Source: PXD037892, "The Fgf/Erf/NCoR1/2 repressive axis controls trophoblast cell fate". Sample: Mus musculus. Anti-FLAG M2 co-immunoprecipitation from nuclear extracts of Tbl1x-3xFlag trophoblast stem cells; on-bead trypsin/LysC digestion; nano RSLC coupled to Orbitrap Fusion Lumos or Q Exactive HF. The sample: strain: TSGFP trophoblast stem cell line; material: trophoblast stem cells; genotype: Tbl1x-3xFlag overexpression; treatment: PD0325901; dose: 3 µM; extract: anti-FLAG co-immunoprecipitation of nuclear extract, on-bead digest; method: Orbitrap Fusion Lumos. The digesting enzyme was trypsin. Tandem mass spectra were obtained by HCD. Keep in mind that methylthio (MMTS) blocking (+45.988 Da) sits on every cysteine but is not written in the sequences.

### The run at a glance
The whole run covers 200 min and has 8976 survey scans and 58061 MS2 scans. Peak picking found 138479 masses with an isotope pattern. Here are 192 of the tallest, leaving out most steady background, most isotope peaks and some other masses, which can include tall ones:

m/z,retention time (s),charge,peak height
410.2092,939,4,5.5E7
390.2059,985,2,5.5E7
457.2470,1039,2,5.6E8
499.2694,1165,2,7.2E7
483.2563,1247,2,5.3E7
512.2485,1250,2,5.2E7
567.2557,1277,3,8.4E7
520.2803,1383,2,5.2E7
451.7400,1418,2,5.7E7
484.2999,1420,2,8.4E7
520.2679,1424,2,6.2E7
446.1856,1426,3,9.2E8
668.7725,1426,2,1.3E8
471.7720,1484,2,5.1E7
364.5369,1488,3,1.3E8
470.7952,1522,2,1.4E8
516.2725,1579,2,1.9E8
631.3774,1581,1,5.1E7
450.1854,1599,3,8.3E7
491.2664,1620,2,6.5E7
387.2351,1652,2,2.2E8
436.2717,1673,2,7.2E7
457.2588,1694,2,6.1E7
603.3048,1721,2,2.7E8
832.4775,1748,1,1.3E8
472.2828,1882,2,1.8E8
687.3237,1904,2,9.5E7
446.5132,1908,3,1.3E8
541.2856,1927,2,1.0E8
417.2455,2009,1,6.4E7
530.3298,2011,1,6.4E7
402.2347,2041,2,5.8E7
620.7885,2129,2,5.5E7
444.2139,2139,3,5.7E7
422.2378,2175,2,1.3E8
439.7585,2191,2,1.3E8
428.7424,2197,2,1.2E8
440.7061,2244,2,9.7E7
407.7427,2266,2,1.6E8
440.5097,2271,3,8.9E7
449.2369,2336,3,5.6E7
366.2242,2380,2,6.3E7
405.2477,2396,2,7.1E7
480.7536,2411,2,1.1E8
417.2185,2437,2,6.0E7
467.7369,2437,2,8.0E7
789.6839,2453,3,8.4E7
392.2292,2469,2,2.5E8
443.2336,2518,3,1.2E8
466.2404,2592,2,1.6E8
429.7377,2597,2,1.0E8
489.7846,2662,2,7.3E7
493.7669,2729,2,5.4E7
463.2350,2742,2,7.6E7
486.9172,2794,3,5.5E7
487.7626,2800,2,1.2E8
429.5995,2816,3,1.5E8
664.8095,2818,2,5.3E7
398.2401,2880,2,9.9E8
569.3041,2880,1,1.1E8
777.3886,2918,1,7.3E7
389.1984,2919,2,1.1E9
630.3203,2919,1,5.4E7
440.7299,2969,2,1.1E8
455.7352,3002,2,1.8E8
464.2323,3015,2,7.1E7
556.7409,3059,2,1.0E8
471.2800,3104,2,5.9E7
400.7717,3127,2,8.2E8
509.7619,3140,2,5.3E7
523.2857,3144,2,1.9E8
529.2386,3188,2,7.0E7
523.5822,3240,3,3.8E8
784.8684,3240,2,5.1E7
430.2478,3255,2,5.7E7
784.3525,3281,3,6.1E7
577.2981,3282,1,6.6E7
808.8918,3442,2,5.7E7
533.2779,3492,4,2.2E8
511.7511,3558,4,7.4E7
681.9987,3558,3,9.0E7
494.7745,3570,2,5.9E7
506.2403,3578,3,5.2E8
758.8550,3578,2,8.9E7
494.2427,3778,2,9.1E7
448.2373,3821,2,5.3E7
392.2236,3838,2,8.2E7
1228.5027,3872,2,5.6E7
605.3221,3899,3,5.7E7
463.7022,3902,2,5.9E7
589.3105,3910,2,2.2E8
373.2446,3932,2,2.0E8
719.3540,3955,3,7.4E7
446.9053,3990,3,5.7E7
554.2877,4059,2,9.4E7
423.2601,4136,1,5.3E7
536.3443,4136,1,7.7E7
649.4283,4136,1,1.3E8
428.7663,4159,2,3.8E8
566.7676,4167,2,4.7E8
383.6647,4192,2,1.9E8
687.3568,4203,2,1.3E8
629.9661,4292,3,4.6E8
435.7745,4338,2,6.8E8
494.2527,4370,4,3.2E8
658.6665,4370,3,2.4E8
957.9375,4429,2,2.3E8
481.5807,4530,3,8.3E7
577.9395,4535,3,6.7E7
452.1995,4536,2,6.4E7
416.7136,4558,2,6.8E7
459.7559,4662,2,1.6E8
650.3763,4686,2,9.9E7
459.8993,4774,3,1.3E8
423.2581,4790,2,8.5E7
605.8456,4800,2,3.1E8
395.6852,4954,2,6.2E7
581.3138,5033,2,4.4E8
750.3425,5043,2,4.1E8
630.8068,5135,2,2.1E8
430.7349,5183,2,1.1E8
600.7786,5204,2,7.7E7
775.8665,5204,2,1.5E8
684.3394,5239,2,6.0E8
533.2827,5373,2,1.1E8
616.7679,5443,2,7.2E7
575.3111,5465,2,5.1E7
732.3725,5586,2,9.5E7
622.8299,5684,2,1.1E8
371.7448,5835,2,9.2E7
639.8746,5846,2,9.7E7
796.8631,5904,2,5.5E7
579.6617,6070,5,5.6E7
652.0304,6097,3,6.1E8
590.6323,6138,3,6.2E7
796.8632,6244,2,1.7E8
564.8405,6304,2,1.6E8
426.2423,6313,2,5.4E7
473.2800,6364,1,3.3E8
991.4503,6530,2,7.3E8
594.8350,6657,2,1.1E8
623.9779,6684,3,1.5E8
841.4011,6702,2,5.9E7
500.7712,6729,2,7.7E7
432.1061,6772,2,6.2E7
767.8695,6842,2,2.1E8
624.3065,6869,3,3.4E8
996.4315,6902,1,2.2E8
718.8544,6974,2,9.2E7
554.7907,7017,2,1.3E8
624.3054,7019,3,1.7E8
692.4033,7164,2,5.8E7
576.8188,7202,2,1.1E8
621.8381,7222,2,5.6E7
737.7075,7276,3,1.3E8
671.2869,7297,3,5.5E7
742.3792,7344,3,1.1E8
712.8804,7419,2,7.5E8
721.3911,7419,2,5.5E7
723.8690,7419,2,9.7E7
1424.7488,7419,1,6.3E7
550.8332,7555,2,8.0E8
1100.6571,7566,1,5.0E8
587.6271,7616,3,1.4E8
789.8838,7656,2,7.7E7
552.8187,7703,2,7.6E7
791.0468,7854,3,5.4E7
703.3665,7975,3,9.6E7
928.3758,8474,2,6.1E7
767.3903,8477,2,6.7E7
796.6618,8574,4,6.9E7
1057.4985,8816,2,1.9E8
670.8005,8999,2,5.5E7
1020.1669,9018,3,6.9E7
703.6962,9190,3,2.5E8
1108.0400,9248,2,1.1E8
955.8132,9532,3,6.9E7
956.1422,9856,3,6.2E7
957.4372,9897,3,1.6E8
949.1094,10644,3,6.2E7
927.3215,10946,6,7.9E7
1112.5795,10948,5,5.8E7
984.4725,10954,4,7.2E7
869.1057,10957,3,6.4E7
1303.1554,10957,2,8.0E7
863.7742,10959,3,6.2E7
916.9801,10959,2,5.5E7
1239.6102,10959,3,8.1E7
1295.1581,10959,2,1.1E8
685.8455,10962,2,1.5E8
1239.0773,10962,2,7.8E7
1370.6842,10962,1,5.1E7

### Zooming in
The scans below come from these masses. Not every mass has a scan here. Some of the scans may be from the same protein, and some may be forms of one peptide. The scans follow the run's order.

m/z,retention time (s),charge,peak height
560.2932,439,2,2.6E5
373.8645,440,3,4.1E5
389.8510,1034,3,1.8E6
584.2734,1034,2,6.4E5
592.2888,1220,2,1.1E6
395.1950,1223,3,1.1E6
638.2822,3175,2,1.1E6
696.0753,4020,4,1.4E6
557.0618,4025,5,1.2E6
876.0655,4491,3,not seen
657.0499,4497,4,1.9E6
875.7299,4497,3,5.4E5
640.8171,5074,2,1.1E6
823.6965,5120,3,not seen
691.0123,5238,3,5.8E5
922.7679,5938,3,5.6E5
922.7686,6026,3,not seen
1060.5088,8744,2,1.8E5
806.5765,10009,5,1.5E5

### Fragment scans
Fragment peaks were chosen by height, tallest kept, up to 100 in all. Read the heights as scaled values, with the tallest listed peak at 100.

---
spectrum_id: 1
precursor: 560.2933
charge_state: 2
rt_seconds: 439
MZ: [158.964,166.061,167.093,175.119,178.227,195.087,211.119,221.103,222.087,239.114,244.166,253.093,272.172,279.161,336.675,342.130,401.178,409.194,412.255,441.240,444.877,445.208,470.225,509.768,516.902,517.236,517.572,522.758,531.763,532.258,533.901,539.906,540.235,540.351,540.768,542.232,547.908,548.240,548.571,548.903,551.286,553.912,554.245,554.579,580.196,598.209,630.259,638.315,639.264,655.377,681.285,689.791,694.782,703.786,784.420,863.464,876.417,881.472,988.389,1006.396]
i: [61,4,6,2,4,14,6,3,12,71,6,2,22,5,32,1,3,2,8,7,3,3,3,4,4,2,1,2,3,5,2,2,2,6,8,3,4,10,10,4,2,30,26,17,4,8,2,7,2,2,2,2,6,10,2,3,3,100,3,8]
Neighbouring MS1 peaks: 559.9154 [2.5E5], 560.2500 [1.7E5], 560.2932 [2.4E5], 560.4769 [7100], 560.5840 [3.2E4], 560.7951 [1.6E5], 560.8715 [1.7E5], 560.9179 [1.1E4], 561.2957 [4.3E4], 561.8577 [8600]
Ion assignments: 244.166 is y2 +PK, 412.255 is y4 +PA, 540.351 is y5 +K, 655.377 is y6 +D, 784.420 is y7 +E, 881.472 is y8 +P, 441.240 is y8++, 509.768 is y9++ +H, 239.114 is b2 +TH, 876.417 is b8, 863.464 is y8-H2O, 221.103 is b2-H2O, 211.119 is a2, 551.286 is precursor-H2O++, 342.130 is int(PED), 470.225 is int(PEDK), 638.315 is int(PEDKPA)
Rank 1: THPEDKPAPK [near certain]
From: 5'-3' exoribonuclease 2 (Xrn2, Q9DBR1)

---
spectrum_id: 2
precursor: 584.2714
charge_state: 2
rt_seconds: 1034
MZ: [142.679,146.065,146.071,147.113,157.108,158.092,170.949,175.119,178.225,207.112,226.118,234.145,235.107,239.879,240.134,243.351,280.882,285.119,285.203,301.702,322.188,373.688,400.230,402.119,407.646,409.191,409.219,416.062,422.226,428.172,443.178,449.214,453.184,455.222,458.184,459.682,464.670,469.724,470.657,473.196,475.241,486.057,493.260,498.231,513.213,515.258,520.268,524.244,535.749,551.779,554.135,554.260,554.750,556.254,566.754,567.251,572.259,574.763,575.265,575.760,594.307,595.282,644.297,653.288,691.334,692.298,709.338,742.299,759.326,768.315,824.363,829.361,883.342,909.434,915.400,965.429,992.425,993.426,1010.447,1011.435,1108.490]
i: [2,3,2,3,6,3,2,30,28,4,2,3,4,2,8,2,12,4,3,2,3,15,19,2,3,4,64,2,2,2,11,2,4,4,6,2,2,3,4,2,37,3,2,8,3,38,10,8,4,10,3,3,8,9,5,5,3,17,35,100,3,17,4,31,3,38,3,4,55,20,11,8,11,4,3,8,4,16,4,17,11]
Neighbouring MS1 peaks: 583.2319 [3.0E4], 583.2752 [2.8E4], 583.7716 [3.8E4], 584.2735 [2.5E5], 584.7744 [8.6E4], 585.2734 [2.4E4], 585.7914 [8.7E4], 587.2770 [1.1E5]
Ion assignments: 175.119 is y1 +R, 322.188 is y2 +F, 409.219 is y3 +S, 524.244 is y4 +D, 653.288 is y5 +E, 768.315 is y6 +D, 883.342 is y7 +D, 1011.435 is y8 +K, 285.203 is b2 +RK, 400.230 is b3 +D, 515.258 is b4 +D, 644.297 is b5 +E, 759.326 is b6 +D, 993.426 is b8 +SF, 157.108 is y1-H2O, 158.092 is y1-NH3, 498.231 is b4-NH3, 742.299 is b6-NH3, 965.429 is a8, 575.265 is precursor-H2O++, 575.760 is precursor-NH3++, 207.112 is int(SF-CO), 235.107 is int(SF)
Rank 1: RKDDEDSFR [near certain]
From: 5'-3' exoribonuclease 2 (Xrn2, Q9DBR1)

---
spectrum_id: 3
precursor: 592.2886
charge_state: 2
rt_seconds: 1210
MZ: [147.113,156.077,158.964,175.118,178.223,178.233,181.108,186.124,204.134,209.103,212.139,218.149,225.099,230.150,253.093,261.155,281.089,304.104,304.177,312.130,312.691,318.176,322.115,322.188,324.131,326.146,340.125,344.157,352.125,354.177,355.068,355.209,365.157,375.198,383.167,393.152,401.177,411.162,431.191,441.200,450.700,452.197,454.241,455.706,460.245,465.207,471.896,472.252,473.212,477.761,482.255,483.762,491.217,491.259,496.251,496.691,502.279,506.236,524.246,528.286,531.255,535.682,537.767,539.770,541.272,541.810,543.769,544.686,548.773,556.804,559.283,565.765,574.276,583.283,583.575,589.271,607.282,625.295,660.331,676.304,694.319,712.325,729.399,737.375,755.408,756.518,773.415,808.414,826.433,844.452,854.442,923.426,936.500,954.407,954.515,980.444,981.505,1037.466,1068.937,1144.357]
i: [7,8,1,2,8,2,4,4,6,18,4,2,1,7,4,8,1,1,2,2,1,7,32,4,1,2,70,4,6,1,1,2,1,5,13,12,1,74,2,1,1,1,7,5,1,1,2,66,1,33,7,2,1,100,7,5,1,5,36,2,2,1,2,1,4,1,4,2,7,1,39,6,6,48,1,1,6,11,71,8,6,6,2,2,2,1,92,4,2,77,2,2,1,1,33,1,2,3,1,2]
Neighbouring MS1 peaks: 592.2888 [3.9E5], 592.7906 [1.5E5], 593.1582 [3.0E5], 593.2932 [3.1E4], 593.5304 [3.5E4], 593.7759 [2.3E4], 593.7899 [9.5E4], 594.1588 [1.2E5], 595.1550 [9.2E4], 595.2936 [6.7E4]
Ion assignments: 147.113 is y1 +K, 204.134 is y2 +G, 261.155 is y3 +G, 318.176 is y4 +G, 375.198 is y5 +G, 472.252 is y6 +P, 559.283 is y7 +S, 660.331 is y8 +T, 773.415 is y9 +L, 844.452 is y10 +A, 981.505 is y11 +H, 491.259 is y11++, 548.773 is y12++ +D, 340.125 is b3 +SDH, 411.162 is b4 +A, 524.246 is b5 +L, 625.295 is b6 +T, 712.325 is b7 +S, 923.426 is b10 +PGG, 980.444 is b11 +G, 1037.466 is b12 +G, 186.124 is y2-H2O, 541.272 is y7-H2O, 755.408 is y9-H2O, 482.255 is y11-H2O++, 539.770 is y12-H2O++, 322.115 is b3-H2O, 393.152 is b4-H2O, 506.236 is b5-H2O, 607.282 is b6-H2O, 694.319 is b7-H2O, 312.130 is a3, 383.167 is a4, 496.251 is a5, 583.283 is precursor-H2O++, 181.108 is int(HA-CO), 209.103 is int(HA), 225.099 is int(DH-CO), 253.093 is int(DH), 322.188 is int(HAL), 324.131 is int(DHA), 326.146 is int(PGGGG)
Rank 1: SDHALTSPGGGGK [near certain]
From: Nuclear receptor corepressor 2 (Ncor2, Q9WU42)

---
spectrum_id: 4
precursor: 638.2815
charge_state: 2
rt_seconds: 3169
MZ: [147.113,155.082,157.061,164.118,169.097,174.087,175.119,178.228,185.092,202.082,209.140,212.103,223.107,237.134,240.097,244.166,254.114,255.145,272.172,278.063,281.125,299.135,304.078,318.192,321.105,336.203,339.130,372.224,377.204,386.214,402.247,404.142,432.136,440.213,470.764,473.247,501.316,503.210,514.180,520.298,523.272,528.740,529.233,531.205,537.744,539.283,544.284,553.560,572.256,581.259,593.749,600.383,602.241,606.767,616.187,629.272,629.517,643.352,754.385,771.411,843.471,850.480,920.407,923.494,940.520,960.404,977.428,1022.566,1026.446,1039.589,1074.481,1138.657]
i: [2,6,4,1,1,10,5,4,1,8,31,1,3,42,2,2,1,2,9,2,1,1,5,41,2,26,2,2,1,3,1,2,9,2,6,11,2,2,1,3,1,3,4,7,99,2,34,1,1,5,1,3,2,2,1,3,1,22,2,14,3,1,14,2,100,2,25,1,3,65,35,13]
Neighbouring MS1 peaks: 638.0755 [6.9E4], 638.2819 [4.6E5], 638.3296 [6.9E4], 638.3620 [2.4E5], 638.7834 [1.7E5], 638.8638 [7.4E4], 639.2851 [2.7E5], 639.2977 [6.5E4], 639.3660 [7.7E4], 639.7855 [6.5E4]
Ion assignments: 175.119 is y1 +R, 272.172 is y2 +P, 386.214 is y3 +N, 473.247 is y4 +S, 544.284 is y5 +A, 643.352 is y6 +V, 771.411 is y7 +Q, 920.407 is y8 +C, 977.428 is y9 +G, 1074.481 is y10 +P, 537.744 is y10++, 581.259 is y11++ +S, 202.082 is b2 +NS, 299.135 is b3 +P, 255.145 is y2-NH3, 754.385 is y7-NH3, 377.204 is y7-H2O++, 960.404 is y9-NH3, 528.740 is y10-H2O++, 529.233 is y10-NH3++, 572.256 is y11-H2O++, 281.125 is b3-H2O, 339.130 is b4-NH3, 616.187 is b6-NH3, 174.087 is a2, 629.272 is precursor-H2O++, 155.082 is int(PG), 185.092 is int(SP), 212.103 is int(NP), 278.063 is int(CQ), 304.078 is int(PGC), 432.136 is int(PGCQ), 531.205 is int(PGCQV), 602.241 is int(PGCQVA)
Rank 1: NSPGCQVASNPR [near certain]
From: 5'-3' exoribonuclease 2 (Xrn2, Q9DBR1)
Another precursor seems to contribute: HVVPNEVVVQR (2+), giving 237.134 is b2, 336.203 is b3, 402.247 is y3, 501.316 is y4, 600.383 is y5, 843.471 is y7, 940.520 is y8, 1039.589 is y9, 1138.657 is y10

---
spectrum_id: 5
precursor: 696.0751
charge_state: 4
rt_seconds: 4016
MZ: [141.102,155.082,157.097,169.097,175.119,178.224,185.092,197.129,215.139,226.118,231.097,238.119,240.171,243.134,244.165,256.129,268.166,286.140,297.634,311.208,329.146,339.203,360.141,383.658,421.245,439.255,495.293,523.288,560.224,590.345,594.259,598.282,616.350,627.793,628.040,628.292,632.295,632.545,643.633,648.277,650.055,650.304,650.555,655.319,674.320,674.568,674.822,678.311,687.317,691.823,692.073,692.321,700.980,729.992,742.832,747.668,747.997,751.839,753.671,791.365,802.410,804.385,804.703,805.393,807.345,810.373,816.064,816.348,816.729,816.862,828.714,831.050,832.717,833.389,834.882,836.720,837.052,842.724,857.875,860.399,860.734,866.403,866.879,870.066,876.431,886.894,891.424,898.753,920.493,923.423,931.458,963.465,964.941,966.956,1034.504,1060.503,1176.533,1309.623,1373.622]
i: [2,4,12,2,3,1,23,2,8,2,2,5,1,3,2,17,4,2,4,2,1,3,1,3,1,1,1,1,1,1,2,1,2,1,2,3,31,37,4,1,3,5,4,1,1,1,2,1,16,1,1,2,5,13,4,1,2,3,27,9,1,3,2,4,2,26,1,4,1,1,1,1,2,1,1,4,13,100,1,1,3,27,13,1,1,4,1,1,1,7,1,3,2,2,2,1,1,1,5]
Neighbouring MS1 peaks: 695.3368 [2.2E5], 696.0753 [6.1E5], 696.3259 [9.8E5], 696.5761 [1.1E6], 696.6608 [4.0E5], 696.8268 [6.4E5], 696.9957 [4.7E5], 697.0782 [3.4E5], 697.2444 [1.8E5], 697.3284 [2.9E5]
Ion assignments: 175.119 is y1 +R, 594.259 is y4 +CNR, 297.634 is y4++, 383.658 is y6++ +GD, 560.224 is y9++ +HSE, 886.894 is y16++, 964.941 is y17++ +R, 643.633 is y17+++, 700.980 is y19+++ +GD, 729.992 is y20+++ +S, 753.671 is y21+++ +A, 791.365 is y22+++ +L, 810.373 is y23+++ +G, 842.724 is y24+++ +P, 632.295 is y24++++, 866.403 is y25+++ +A, 650.055 is y25++++, 898.753 is y26+++ +P, 674.320 is y26++++, 185.092 is b2 +SP, 256.129 is b3 +A, 523.288 is b6 +PGL, 238.119 is b3-H2O, 157.097 is a2, 495.293 is a6, 691.823 is precursor-NH3++++, 141.102 is int(PA-CO), 155.082 is int(PG), 169.097 is int(PA), 226.118 is int(APG), 268.166 is int(PGL), 339.203 is int(APGL), 632.545 is y24++++ isotope, 650.304 is y25++++ isotope, 650.555 is y25++++ 2nd isotope, 674.568 is y26++++ isotope, 674.822 is y26++++ 2nd isotope, 692.073 is precursor-NH3++++ isotope, 692.321 is precursor-NH3++++ 2nd isotope
Rank 1: SPAPGLASGDRPPSVSSVHSEGDCNRR [near certain]
From: Nuclear receptor corepressor 2 (Ncor2, Q9WU42)

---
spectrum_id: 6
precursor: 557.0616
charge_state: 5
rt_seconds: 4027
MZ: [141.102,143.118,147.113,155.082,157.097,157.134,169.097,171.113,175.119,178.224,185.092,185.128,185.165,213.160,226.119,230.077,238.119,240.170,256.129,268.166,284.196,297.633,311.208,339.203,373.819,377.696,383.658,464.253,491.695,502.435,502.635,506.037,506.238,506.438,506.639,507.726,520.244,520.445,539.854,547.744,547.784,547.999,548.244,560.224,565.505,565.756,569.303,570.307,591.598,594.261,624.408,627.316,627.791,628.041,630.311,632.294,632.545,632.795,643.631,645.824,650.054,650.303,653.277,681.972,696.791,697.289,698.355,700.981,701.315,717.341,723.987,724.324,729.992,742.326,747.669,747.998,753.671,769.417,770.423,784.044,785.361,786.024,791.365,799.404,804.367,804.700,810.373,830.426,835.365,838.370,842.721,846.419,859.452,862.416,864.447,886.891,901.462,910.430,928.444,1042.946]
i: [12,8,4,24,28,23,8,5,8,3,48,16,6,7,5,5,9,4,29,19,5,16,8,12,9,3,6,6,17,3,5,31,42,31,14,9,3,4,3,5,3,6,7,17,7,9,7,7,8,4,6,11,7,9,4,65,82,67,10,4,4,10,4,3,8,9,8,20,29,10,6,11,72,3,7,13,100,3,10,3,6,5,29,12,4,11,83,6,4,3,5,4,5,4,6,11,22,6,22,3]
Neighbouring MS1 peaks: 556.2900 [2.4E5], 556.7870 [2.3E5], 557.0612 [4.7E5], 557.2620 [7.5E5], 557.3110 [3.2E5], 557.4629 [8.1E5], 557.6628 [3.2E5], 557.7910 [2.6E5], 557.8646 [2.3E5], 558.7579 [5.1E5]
The same neutral mass as scan 5, at another charge and at about the same time. Shared peaks include that scan's y16++, y17+++, y19+++, y20+++, y21+++, y22+++, y23+++ and y24+++.
Ion assignments: 175.119 is y1 +R, 594.261 is y4 +CNR, 297.633 is y4++, 383.658 is y6++ +GD, 491.695 is y8++ +SE, 560.224 is y9++ +H, 373.819 is y9+++, 653.277 is y11++ +SV, 696.791 is y12++ +S, 838.370 is y15++ +PSV, 886.891 is y16++ +P, 591.598 is y16+++, 643.631 is y17+++ +R, 681.972 is y18+++ +D, 700.981 is y19+++ +G, 729.992 is y20+++ +S, 753.671 is y21+++ +A, 791.365 is y22+++ +L, 810.373 is y23+++ +G, 842.721 is y24+++ +P, 506.037 is y24^5, 520.244 is y25^5 +A, 185.092 is b2 +SP, 256.129 is b3 +A, 645.824 is b14++, 238.119 is b3-H2O, 157.097 is a2, 226.119 is int(APG), 268.166 is int(PGL), 339.203 is int(APGL), 506.238 is y24^5 isotope, 506.438 is y24^5 2nd isotope, 506.639 is y24^5 3rd isotope, 520.445 is y25^5 isotope, 697.289 is y12++ isotope, 701.315 is y19+++ isotope
Rank 1: SPAPGLASGDRPPSVSSVHSEGDCNRR [near certain]
From: Nuclear receptor corepressor 2 (Ncor2, Q9WU42)

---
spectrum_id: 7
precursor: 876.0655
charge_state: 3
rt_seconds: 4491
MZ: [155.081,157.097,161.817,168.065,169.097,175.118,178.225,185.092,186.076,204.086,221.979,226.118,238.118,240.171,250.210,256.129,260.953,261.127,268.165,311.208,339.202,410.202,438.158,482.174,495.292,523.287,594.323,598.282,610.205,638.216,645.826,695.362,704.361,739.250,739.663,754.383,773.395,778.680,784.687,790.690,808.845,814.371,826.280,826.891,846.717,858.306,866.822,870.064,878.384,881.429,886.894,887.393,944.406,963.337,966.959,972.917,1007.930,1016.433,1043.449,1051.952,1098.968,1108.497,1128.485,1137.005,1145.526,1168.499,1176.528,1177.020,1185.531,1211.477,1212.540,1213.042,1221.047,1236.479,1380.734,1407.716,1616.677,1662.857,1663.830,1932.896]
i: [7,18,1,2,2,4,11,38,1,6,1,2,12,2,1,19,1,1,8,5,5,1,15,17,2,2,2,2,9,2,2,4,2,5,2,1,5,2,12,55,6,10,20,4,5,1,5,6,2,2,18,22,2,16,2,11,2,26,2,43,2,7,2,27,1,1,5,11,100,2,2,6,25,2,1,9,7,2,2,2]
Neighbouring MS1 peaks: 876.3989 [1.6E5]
Ion assignments: 175.118 is y1 +R, 438.158 is y3 +CN, 610.205 is y5 +GD, 739.250 is y6 +E, 826.280 is y7 +S, 963.337 is y8 +H, 482.174 is y8++, 1236.479 is y11 +SSV, 1616.677 is y15, 808.845 is y15++, 886.894 is y16++ +R, 944.406 is y17++ +D, 972.917 is y18++ +G, 1016.433 is y19++ +S, 1051.952 is y20++ +A, 1108.497 is y21++ +L, 1137.005 is y22++ +G, 1185.531 is y23++ +P, 790.690 is y23+++, 1221.047 is y24++ +A, 814.371 is y24+++, 846.717 is y25+++ +P, 185.092 is b2 +SP, 256.129 is b3 +A, 410.202 is b5 +PG, 523.287 is b6 +L, 594.323 is b7 +A, 645.826 is b14++, 695.362 is b15++ +V, 1662.857 is b18 +SSV, 878.384 is y16-NH3++, 1128.485 is y22-NH3++, 1176.528 is y23-H2O++, 1177.020 is y23-NH3++, 1212.540 is y24-NH3++, 238.118 is b3-H2O, 157.097 is a2, 495.292 is a6, 155.081 is int(PG), 169.097 is int(PA), 226.118 is int(APG), 268.165 is int(PGL), 339.202 is int(APGL), 887.393 is y16++ isotope, 1213.042 is y24-NH3++ isotope
Rank 1: SPAPGLASGDRPPSVSSVHSEGDCNR at M+1 [near certain]
From: Nuclear receptor corepressor 2 (Ncor2, Q9WU42)

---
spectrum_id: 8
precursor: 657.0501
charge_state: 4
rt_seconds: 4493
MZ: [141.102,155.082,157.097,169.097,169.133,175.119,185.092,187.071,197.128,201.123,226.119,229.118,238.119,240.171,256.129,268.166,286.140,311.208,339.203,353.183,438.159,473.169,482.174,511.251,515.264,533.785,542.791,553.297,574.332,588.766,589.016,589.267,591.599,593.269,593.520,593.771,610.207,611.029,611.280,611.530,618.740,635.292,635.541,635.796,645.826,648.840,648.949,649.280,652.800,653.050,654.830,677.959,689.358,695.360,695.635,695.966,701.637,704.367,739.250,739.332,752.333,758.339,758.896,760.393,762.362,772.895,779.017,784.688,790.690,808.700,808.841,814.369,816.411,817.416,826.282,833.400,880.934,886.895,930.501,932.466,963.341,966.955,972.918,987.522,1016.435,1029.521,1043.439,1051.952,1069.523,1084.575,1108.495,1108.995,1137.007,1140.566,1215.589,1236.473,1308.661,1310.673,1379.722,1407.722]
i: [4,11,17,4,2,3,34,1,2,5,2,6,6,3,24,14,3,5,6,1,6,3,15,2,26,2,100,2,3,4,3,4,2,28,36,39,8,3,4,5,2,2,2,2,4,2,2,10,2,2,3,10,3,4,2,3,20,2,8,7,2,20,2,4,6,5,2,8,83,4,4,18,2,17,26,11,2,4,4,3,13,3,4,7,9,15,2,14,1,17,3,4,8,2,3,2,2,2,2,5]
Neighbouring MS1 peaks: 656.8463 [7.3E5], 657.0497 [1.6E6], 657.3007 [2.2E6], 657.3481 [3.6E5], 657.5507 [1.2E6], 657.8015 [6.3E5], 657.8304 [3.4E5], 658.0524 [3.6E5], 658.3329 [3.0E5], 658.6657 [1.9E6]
Compared with scan 5, the neutral mass is about 156.10 Da lighter. The peaks in common include that scan's b2, b3 and y1. Moved by the same mass, divided by the ion's charge: scan 5's y4 to 438.159 (y3 here), y9++ to 482.174 (y8++ here), y16++ to 808.841 (y15++ here), y17++ to 886.895 (y16++ here), y17+++ to 591.599 (y16+++ here).
Ion assignments: 175.119 is y1 +R, 438.159 is y3 +CN, 610.207 is y5 +GD, 739.250 is y6 +E, 826.282 is y7 +S, 963.341 is y8 +H, 482.174 is y8++, 1236.473 is y11 +SSV, 618.740 is y11++, 808.841 is y15++, 886.895 is y16++ +R, 591.599 is y16+++, 972.918 is y18++ +GD, 648.949 is y18+++, 1016.435 is y19++ +S, 677.959 is y19+++, 1051.952 is y20++ +A, 701.637 is y20+++, 1108.495 is y21++ +L, 739.332 is y21+++, 1137.007 is y22++ +G, 758.339 is y22+++, 790.690 is y23+++ +P, 593.269 is y23++++, 814.369 is y24+++ +A, 611.029 is y24++++, 635.292 is y25++++ +P, 185.092 is b2 +SP, 256.129 is b3 +A, 353.183 is b4 +P, 645.826 is b14++, 695.360 is b15++ +V, 473.169 is y8-H2O++, 1043.439 is y20-NH3++, 238.119 is b3-H2O, 157.097 is a2, 652.800 is precursor-NH3++++, 141.102 is int(PA-CO), 155.082 is int(PG), 169.097 is int(PA), 187.071 is int(EG), 226.119 is int(APG), 268.166 is int(PGL), 339.203 is int(APGL), 593.520 is y23++++ isotope, 593.771 is y23++++ 2nd isotope, 611.280 is y24++++ isotope, 611.530 is y24++++ 2nd isotope, 635.541 is y25++++ isotope, 635.796 is y25++++ 2nd isotope, 653.050 is precursor-NH3++++ isotope, 1108.995 is y21++ isotope
Rank 1: SPAPGLASGDRPPSVSSVHSEGDCNR [near certain]
From: Nuclear receptor corepressor 2 (Ncor2, Q9WU42)

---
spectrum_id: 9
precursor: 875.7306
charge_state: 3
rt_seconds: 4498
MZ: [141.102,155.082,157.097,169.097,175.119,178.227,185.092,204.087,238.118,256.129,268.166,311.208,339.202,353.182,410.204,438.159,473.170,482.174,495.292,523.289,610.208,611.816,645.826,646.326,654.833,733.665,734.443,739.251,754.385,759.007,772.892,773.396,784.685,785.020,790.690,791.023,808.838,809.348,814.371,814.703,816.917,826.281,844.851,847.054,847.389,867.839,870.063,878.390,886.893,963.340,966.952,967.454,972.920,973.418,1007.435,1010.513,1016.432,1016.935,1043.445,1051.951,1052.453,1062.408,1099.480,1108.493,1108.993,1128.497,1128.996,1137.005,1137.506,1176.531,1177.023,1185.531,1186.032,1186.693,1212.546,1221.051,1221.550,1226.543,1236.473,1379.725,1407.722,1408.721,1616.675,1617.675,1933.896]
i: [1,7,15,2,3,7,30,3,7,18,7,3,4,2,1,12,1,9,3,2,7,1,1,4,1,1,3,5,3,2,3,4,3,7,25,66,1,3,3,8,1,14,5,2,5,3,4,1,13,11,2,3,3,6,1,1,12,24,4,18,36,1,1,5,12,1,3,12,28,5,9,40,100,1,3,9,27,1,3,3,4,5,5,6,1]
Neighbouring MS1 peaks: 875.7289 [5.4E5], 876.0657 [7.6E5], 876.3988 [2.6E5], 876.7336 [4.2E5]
Same neutral mass as scan 8, at another charge and at about the same time. Shared peaks include scan 8's y16++, y18++, y19++, y20++, y21++, y22++, y23+++ and y24+++.
Ion assignments: 175.119 is y1 +R, 438.159 is y3 +CN, 610.208 is y5 +GD, 739.251 is y6 +E, 826.281 is y7 +S, 963.340 is y8 +H, 482.174 is y8++, 1062.408 is y9 +V, 1236.473 is y11 +SS, 1616.675 is y15, 808.838 is y15++, 886.893 is y16++ +R, 972.920 is y18++ +GD, 1016.432 is y19++ +S, 1051.951 is y20++ +A, 1108.493 is y21++ +L, 1137.005 is y22++ +G, 1185.531 is y23++ +P, 790.690 is y23+++, 1221.051 is y24++ +A, 814.371 is y24+++, 185.092 is b2 +SP, 256.129 is b3 +A, 353.182 is b4 +P, 410.204 is b5 +G, 523.289 is b6 +L, 645.826 is b14++, 473.170 is y8-H2O++, 1007.435 is y19-H2O++, 1043.445 is y20-NH3++, 1099.480 is y21-H2O++, 1128.497 is y22-NH3++, 1176.531 is y23-H2O++, 1177.023 is y23-NH3++, 1212.546 is y24-NH3++, 238.118 is b3-H2O, 157.097 is a2, 495.292 is a6, 870.063 is precursor-NH3+++, 268.166 is int(PGL), 339.202 is int(APGL), 791.023 is y23+++ isotope, 814.703 is y24+++ isotope, 973.418 is y18++ isotope, 1016.935 is y19++ isotope, 1052.453 is y20++ isotope, 1108.993 is y21++ isotope, 1128.996 is y22-NH3++ isotope, 1137.506 is y22++ isotope, 1186.032 is y23++ isotope, 1617.675 is y15 isotope
Rank 1: SPAPGLASGDRPPSVSSVHSEGDCNR [near certain]
From: Nuclear receptor corepressor 2 (Ncor2, Q9WU42)

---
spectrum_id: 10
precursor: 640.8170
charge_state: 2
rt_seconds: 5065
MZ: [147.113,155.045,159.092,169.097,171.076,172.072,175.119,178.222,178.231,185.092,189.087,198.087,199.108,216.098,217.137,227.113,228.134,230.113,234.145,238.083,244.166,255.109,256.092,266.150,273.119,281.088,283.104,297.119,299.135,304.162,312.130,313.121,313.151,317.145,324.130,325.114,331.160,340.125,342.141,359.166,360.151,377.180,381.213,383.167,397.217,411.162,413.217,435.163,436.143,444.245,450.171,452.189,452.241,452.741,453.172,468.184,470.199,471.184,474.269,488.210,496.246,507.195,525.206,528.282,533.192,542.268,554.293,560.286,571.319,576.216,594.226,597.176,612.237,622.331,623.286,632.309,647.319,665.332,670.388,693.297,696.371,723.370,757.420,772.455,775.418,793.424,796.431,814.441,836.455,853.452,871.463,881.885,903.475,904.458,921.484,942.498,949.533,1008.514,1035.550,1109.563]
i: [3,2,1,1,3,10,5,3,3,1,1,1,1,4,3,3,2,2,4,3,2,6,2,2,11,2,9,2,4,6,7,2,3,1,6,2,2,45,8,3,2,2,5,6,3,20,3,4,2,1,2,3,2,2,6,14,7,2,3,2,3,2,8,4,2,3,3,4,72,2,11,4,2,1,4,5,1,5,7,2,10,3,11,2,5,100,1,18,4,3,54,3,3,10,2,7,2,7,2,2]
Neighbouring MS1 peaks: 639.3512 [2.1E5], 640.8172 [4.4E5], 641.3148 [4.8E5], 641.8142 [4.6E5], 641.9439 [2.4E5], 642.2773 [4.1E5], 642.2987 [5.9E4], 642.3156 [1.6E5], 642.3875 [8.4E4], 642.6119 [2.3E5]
Ion assignments: 147.113 is y1 +K, 234.145 is y2 +S, 381.213 is y3 +F, 528.282 is y4 +F, 696.371 is y6 +PA, 793.424 is y7 +P, 397.217 is y7++, 921.484 is y8 +Q, 1008.514 is y9 +S, 1109.563 is y10 +T, 172.072 is b2 +GN, 273.119 is b3 +T, 360.151 is b4 +S, 488.210 is b5 +Q, 775.418 is y7-H2O, 903.475 is y8-H2O, 904.458 is y8-NH3, 452.241 is y8-H2O++, 496.246 is y9-NH3++, 155.045 is b2-NH3, 255.109 is b3-H2O, 256.092 is b3-NH3, 342.141 is b4-H2O, 470.199 is b5-H2O, 471.184 is b5-NH3, 632.309 is precursor-NH3++, 266.150 is int(PPA), 299.135 is int(TSQ-H2O), 313.151 is int(SQP), 317.145 is int(TSQ), 413.217 is int(PPAF), 560.286 is int(PPAFF), 647.319 is int(PPAFFS), 452.741 is y8-H2O++ isotope
Rank 1: GNTSQPPAFFSK [near certain]
From: Nuclear receptor corepressor 2 (Ncor2, Q9WU42)

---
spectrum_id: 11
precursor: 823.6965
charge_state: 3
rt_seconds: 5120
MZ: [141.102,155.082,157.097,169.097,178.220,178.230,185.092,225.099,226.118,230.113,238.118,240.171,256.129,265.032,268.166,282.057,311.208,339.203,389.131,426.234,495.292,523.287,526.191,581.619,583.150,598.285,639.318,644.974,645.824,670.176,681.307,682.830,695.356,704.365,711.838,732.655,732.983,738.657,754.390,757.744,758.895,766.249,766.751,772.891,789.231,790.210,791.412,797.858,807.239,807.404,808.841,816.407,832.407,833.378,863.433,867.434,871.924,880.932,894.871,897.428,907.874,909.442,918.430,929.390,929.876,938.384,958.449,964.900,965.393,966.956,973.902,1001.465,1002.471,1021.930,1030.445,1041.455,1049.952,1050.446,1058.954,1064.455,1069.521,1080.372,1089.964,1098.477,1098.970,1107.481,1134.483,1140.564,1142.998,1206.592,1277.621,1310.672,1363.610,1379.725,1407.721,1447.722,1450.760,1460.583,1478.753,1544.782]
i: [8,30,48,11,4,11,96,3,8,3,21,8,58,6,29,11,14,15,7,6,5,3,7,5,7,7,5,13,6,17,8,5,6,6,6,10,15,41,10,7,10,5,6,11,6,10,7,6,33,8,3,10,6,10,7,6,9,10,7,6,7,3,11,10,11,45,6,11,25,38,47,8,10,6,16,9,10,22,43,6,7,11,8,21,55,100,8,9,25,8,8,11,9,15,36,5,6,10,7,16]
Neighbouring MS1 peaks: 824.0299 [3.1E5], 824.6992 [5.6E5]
Compared with scan 9, the neutral mass is about 156.10 Da lighter. The peaks in common include that scan's b2, b3, b6 and b14++. Shifted by that mass: that scan's y3 to 282.057 (y2 here), y6 to 583.150 (y5 here), y7 to 670.176 (y6 here), y8 to 807.239 (y7 here), y11 to 1080.372 (y10 here).
Ion assignments: 282.057 is y2 +CN, 583.150 is y5 +EGD, 670.176 is y6 +S, 807.239 is y7 +H, 1080.372 is y10 +SSV, 1460.583 is y14, 808.841 is y15++ +R, 894.871 is y17++ +GD, 938.384 is y18++ +S, 973.902 is y19++ +A, 1030.445 is y20++ +L, 1058.954 is y21++ +G, 1107.481 is y22++ +P, 738.657 is y22+++, 1142.998 is y23++ +A, 185.092 is b2 +SP, 256.129 is b3 +A, 523.287 is b6 +PGL, 645.824 is b14++, 695.356 is b15++ +V, 265.032 is y2-NH3, 789.231 is y7-H2O, 790.210 is y7-NH3, 929.876 is y18-NH3++, 964.900 is y19-H2O++, 965.393 is y19-NH3++, 1021.930 is y20-NH3++, 1049.952 is y21-H2O++, 1050.446 is y21-NH3++, 1098.477 is y22-H2O++, 1098.970 is y22-NH3++, 1134.483 is y23-NH3++, 238.118 is b3-H2O, 157.097 is a2, 495.292 is a6, 141.102 is int(PA-CO), 155.082 is int(PG), 169.097 is int(PA), 225.099 is int(HS), 226.118 is int(APG), 268.166 is int(PGL), 339.203 is int(APGL), 389.131 is int(SEGD), 426.234 is int(PGLAS)
Rank 1: SPAPGLASGDRPPSVSSVHSEGDCN [near certain]
From: Nuclear receptor corepressor 2 (Ncor2, Q9WU42)

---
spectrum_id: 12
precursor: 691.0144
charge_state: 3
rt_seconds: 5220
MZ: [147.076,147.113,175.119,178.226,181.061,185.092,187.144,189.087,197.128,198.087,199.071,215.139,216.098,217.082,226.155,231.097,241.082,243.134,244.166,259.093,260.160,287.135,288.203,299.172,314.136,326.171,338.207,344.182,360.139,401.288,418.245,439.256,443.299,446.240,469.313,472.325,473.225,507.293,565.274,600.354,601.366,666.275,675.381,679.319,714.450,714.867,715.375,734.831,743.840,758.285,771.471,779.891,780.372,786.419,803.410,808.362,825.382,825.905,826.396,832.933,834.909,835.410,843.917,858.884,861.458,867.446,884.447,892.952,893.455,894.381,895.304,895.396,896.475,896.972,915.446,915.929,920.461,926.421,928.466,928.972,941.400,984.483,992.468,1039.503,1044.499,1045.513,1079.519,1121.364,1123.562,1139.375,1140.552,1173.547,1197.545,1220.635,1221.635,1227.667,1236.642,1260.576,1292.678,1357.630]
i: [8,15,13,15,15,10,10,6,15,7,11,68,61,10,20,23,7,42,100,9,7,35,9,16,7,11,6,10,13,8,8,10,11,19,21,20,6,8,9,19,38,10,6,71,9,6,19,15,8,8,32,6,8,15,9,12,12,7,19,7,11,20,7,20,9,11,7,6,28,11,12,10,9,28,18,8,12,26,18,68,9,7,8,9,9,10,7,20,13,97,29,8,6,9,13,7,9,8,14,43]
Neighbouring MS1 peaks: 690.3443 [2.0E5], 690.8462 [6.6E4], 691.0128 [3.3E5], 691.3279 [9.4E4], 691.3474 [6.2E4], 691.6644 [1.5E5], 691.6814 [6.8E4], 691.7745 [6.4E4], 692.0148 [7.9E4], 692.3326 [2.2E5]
Ion assignments: 175.119 is y1 +R, 288.203 is y2 +I, 401.288 is y3 +I, 472.325 is y4 +A, 601.366 is y5 +E, 714.450 is y6 +L, 771.471 is y7 +G, 1220.635 is y11, 714.867 is y13++ +HA, 892.952 is y16++ +VQE, 928.466 is y17++ +A, 216.098 is b2 +SQ, 287.135 is b3 +A, 1227.667 is y12-CH4SO, 834.909 is y15-NH3++, 884.447 is y16-NH3++, 896.475 is y17-CH4SO++, 198.087 is b2-H2O, 199.071 is b2-NH3, 835.410 is y15-NH3++ isotope, 1221.635 is y11 isotope
Rank 1: SQAVQEHASTNM[Oxidation]GLEAIIR [near certain]
From: Nuclear receptor corepressor 2 (Ncor2, Q9WU42)

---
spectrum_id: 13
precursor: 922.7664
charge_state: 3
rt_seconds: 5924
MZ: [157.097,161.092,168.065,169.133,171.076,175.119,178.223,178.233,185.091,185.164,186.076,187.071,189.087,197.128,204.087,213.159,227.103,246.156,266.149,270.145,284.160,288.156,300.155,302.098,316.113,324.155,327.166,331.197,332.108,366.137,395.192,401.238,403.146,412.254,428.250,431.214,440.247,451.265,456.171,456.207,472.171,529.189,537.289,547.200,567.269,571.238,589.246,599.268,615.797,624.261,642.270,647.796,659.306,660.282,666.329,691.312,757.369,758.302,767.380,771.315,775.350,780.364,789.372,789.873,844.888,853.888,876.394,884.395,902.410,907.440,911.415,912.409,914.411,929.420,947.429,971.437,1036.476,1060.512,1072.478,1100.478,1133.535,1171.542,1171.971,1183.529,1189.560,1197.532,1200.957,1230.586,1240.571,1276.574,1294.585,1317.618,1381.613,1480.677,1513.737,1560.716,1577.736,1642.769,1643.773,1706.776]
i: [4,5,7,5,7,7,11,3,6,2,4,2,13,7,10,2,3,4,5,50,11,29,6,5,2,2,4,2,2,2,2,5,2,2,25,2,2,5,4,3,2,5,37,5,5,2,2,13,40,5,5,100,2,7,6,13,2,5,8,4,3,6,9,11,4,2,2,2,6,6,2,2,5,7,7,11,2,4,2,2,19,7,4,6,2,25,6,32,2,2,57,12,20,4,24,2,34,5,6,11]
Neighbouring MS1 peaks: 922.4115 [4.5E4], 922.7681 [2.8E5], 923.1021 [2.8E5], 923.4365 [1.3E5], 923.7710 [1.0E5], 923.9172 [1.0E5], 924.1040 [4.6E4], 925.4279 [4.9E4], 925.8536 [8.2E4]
Ion assignments: 175.119 is y1 +R, 246.156 is y2 +A, 537.289 is y5 +PGH, 666.329 is y6 +E, 767.380 is y7 +T, 914.411 is y8 +M[Oxidation], 971.437 is y9 +G, 1100.478 is y10 +E, 1197.532 is y11 +P, 599.268 is y11++, 1294.585 is y12 +P, 647.796 is y12++, 1381.613 is y13 +S, 691.312 is y13++, 1480.677 is y14 +V, 1577.736 is y15 +P, 789.372 is y15++, 1706.776 is y16 +E, 853.888 is y16++, 1183.529 is y23++, 189.087 is b2 +TS, 288.156 is b3 +V, 401.238 is b4 +L, 876.394 is b9, 947.429 is b10 +A, 1060.512 is b11 +I, 1189.560 is b12 +E, 907.440 is y9-CH4SO, 1036.476 is y10-CH4SO, 1133.535 is y11-CH4SO, 567.269 is y11-CH4SO++, 1230.586 is y12-CH4SO, 1276.574 is y12-H2O, 615.797 is y12-CH4SO++, 1317.618 is y13-CH4SO, 1513.737 is y15-CH4SO, 1560.716 is y15-NH3, 757.369 is y15-CH4SO++, 780.364 is y15-H2O++, 844.888 is y16-H2O++, 171.076 is b2-H2O, 270.145 is b3-H2O, 440.247 is b5-H2O, 929.420 is b10-H2O, 1171.542 is b12-H2O, 161.092 is a2, 157.097 is int(SP-CO), 169.133 is int(PV-CO), 185.091 is int(SP), 185.164 is int(VL-CO), 187.071 is int(DA), 197.128 is int(PV), 213.159 is int(VL), 227.103 is int(EP), 266.149 is int(PVS-H2O), 284.160 is int(PVS), 300.155 is int(DAI), 316.113 is int(EDA), 324.155 is int(PPE), 332.108 is int(SED), 403.146 is int(SEDA), 789.873 is y15++ isotope
Rank 1: TSVLGSSEDAIEPVSPPEGM[Oxidation]TEPGHAR [near certain]
From: Nuclear receptor corepressor 2 (Ncor2, Q9WU42)

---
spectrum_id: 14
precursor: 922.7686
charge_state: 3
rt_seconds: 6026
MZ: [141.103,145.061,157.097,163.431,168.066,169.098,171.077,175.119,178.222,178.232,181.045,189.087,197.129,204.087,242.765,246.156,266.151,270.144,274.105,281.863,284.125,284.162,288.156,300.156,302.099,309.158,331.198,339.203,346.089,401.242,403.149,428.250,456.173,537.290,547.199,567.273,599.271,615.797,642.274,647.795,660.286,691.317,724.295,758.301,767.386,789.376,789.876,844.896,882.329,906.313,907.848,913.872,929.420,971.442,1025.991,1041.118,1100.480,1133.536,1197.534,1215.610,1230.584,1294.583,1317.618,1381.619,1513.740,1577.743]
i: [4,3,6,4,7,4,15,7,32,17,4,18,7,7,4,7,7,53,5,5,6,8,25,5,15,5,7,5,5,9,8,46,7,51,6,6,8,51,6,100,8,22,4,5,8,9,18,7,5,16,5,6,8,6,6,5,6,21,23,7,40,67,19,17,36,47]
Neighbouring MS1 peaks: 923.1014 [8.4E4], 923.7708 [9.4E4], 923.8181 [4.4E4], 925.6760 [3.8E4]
The same precursor as scan 13, but 2 min later. Recurring here: that scan's y11, y11++, y12, y12++, y13, y13++, y15 and y15++.
Ion assignments: 175.119 is y1 +R, 246.156 is y2 +A, 537.290 is y5 +PGH, 767.386 is y7 +TE, 971.442 is y9 +GM[Oxidation], 1100.480 is y10 +E, 1197.534 is y11 +P, 599.271 is y11++, 1294.583 is y12 +P, 647.795 is y12++, 1381.619 is y13 +S, 691.317 is y13++, 1577.743 is y15 +PV, 789.376 is y15++, 189.087 is b2 +TS, 288.156 is b3 +V, 401.242 is b4 +L, 1133.536 is y11-CH4SO, 567.273 is y11-CH4SO++, 1230.584 is y12-CH4SO, 615.797 is y12-CH4SO++, 1317.618 is y13-CH4SO, 1513.740 is y15-CH4SO, 844.896 is y16-H2O++, 171.077 is b2-H2O, 270.144 is b3-H2O, 929.420 is b10-H2O, 145.061 is int(GS), 197.129 is int(PV), 266.151 is int(PVS-H2O), 284.125 is int(PEG), 284.162 is int(PVS), 300.156 is int(DAI), 403.149 is int(SEDA)
Rank 1: TSVLGSSEDAIEPVSPPEGM[Oxidation]TEPGHAR [near certain]
From: Nuclear receptor corepressor 2 (Ncor2, Q9WU42)

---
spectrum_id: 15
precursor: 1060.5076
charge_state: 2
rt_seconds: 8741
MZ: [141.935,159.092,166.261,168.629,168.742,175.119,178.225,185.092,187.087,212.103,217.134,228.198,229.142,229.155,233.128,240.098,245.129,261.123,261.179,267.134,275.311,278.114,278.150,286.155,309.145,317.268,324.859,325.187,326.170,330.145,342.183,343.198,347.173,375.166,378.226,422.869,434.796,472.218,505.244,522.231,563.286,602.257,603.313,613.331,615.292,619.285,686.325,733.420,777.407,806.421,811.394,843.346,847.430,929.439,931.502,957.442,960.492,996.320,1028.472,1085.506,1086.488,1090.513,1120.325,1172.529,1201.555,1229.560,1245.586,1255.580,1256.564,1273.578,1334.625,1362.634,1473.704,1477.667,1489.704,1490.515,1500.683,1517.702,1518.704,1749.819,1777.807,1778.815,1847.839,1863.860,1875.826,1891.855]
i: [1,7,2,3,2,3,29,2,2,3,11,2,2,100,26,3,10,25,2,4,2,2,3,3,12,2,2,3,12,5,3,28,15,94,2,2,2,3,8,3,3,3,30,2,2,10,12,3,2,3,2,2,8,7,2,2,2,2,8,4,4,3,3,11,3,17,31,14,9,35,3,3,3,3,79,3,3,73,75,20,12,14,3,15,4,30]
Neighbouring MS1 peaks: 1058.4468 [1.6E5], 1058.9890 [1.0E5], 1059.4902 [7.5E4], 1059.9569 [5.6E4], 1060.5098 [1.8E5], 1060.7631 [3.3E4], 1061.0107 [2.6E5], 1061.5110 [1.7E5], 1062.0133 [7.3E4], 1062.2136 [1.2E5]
Ion assignments: 229.155 is y2 +PL, 343.198 is y3 +N, 603.313 is y5 +PY, 847.430 is y7 +PF, 286.155 is b2 +VW, 686.325 is b5 +EDR, 957.442 is b8 +PSS, 1028.472 is b9 +A, 1085.506 is b10 +G, 1172.529 is b11 +S, 1273.578 is b12 +T, 1517.702 is b14 +PF, 1777.807 is b16 +PY, 1891.855 is b17 +N, 325.187 is y3-H2O, 326.170 is y3-NH3, 1255.580 is b12-H2O, 1256.564 is b12-NH3, 1500.683 is b14-NH3, 1245.586 is a12, 1489.704 is a14, 1749.819 is a16, 1863.860 is a17, 342.183 is int(PFP), 375.166 is int(PYN), 472.218 is int(PYNP), 505.244 is int(PFPY), 522.231 is int(FPYN), 619.285 is int(PFPYN), 159.092 is immonium W, 1518.704 is b14 isotope, 1778.815 is b16 isotope
Rank 1: VWEDRPSSAGSTPFPYNPL [near certain]
From: Nuclear receptor corepressor 2 (Ncor2, Q9WU42)

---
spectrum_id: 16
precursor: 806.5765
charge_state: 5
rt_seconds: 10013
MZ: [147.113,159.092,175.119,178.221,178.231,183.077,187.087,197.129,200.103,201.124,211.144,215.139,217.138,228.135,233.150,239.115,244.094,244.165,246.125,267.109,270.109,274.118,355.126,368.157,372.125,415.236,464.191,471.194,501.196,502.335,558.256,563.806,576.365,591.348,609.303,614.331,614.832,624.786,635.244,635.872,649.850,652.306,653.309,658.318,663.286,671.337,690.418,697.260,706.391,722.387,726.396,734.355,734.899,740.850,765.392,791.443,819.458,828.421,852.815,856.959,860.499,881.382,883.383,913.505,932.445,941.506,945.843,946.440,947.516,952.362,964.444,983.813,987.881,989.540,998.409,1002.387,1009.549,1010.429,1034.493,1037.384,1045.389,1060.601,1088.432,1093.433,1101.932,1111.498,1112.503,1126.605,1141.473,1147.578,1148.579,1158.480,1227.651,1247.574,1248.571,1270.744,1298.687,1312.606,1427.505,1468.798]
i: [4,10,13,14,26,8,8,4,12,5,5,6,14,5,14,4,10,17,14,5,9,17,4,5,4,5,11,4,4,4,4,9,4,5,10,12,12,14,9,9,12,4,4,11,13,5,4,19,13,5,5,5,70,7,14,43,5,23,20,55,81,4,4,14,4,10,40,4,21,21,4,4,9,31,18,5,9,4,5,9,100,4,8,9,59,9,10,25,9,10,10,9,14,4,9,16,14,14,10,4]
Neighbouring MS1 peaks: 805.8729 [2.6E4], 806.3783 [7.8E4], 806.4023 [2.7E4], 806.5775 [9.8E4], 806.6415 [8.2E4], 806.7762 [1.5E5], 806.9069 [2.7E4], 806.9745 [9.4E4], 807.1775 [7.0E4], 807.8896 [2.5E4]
Ion assignments: 175.119 is y1 +R, 502.335 is y4 +TII, 860.499 is y7 +PNF, 989.540 is y8 +E, 1126.605 is y9 +H, 563.806 is y9++, 1227.651 is y10 +T, 614.331 is y10++, 1298.687 is y11 +A, 649.850 is y11++, 706.391 is y12++ +L, 1468.798 is y13 +G, 734.899 is y13++, 791.443 is y14++ +L, 856.959 is y15++ +M, 913.505 is y16++ +I, 200.103 is b2 +AQ, 663.286 is b6, 952.362 is b17++, 635.244 is b17+++, 987.881 is b18++ +A, 1045.389 is b19++ +D, 697.260 is b19+++, 1101.932 is b20++ +L, 1158.480 is b21++ +I, 726.396 is y13-NH3++, 183.077 is b2-NH3, 1093.433 is b20-NH3++, 197.129 is int(TI-H2O), 215.139 is int(TI), 239.115 is int(TH), 244.094 is int(GAD), 267.109 is int(HE), 368.157 is int(THE), 415.236 is int(IMLG), 464.191 is int(PNHD), 614.832 is y10++ isotope
Rank 1: AQPNHDPNTHHCLCGADADLIMLGLATHEPNFTIIR at M+1 [near certain]
From: 5'-3' exoribonuclease 2 (Xrn2, Q9DBR1)

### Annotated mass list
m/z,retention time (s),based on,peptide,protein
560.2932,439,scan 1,THPEDKPAPK,Xrn2
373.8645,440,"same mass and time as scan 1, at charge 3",THPEDKPAPK,Xrn2
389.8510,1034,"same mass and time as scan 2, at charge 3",RKDDEDSFR,Xrn2
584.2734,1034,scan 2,RKDDEDSFR,Xrn2
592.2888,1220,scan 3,SDHALTSPGGGGK,Ncor2
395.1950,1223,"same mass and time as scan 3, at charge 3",SDHALTSPGGGGK,Ncor2
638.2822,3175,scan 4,NSPGCQVASNPR,Xrn2
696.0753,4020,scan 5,SPAPGLASGDRPPSVSSVHSEGDCNRR,Ncor2
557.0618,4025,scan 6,SPAPGLASGDRPPSVSSVHSEGDCNRR,Ncor2
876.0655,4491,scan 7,SPAPGLASGDRPPSVSSVHSEGDCNR at M+1,Ncor2
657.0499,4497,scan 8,SPAPGLASGDRPPSVSSVHSEGDCNR,Ncor2
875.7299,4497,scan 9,SPAPGLASGDRPPSVSSVHSEGDCNR,Ncor2
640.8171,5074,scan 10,GNTSQPPAFFSK,Ncor2
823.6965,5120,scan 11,SPAPGLASGDRPPSVSSVHSEGDCN,Ncor2
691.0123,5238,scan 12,SQAVQEHASTNM[Oxidation]GLEAIIR,Ncor2
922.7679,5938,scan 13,TSVLGSSEDAIEPVSPPEGM[Oxidation]TEPGHAR,Ncor2
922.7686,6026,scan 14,TSVLGSSEDAIEPVSPPEGM[Oxidation]TEPGHAR,Ncor2
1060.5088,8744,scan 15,VWEDRPSSAGSTPFPYNPL,Ncor2
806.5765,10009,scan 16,AQPNHDPNTHHCLCGADADLIMLGLATHEPNFTIIR at M+1,Xrn2

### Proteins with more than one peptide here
- Scans 1, 2, 4 and 16: 4 peptides of 5'-3' exoribonuclease 2 (Xrn2, Q9DBR1). These scans cover residues 63-72, 217-252, 407-415 and 447-458 of its 951 residues.
- Scans 3, 5, 6, 7, 8, 9, 10, 11, 12, 13, 14 and 15: 8 peptides of Nuclear receptor corepressor 2 (Ncor2, Q9WU42). These scans cover residues 2167-2193, 2217-2228, 2283-2301, 2345-2357, 2371-2397 and 2404-2422 of its 2472 residues.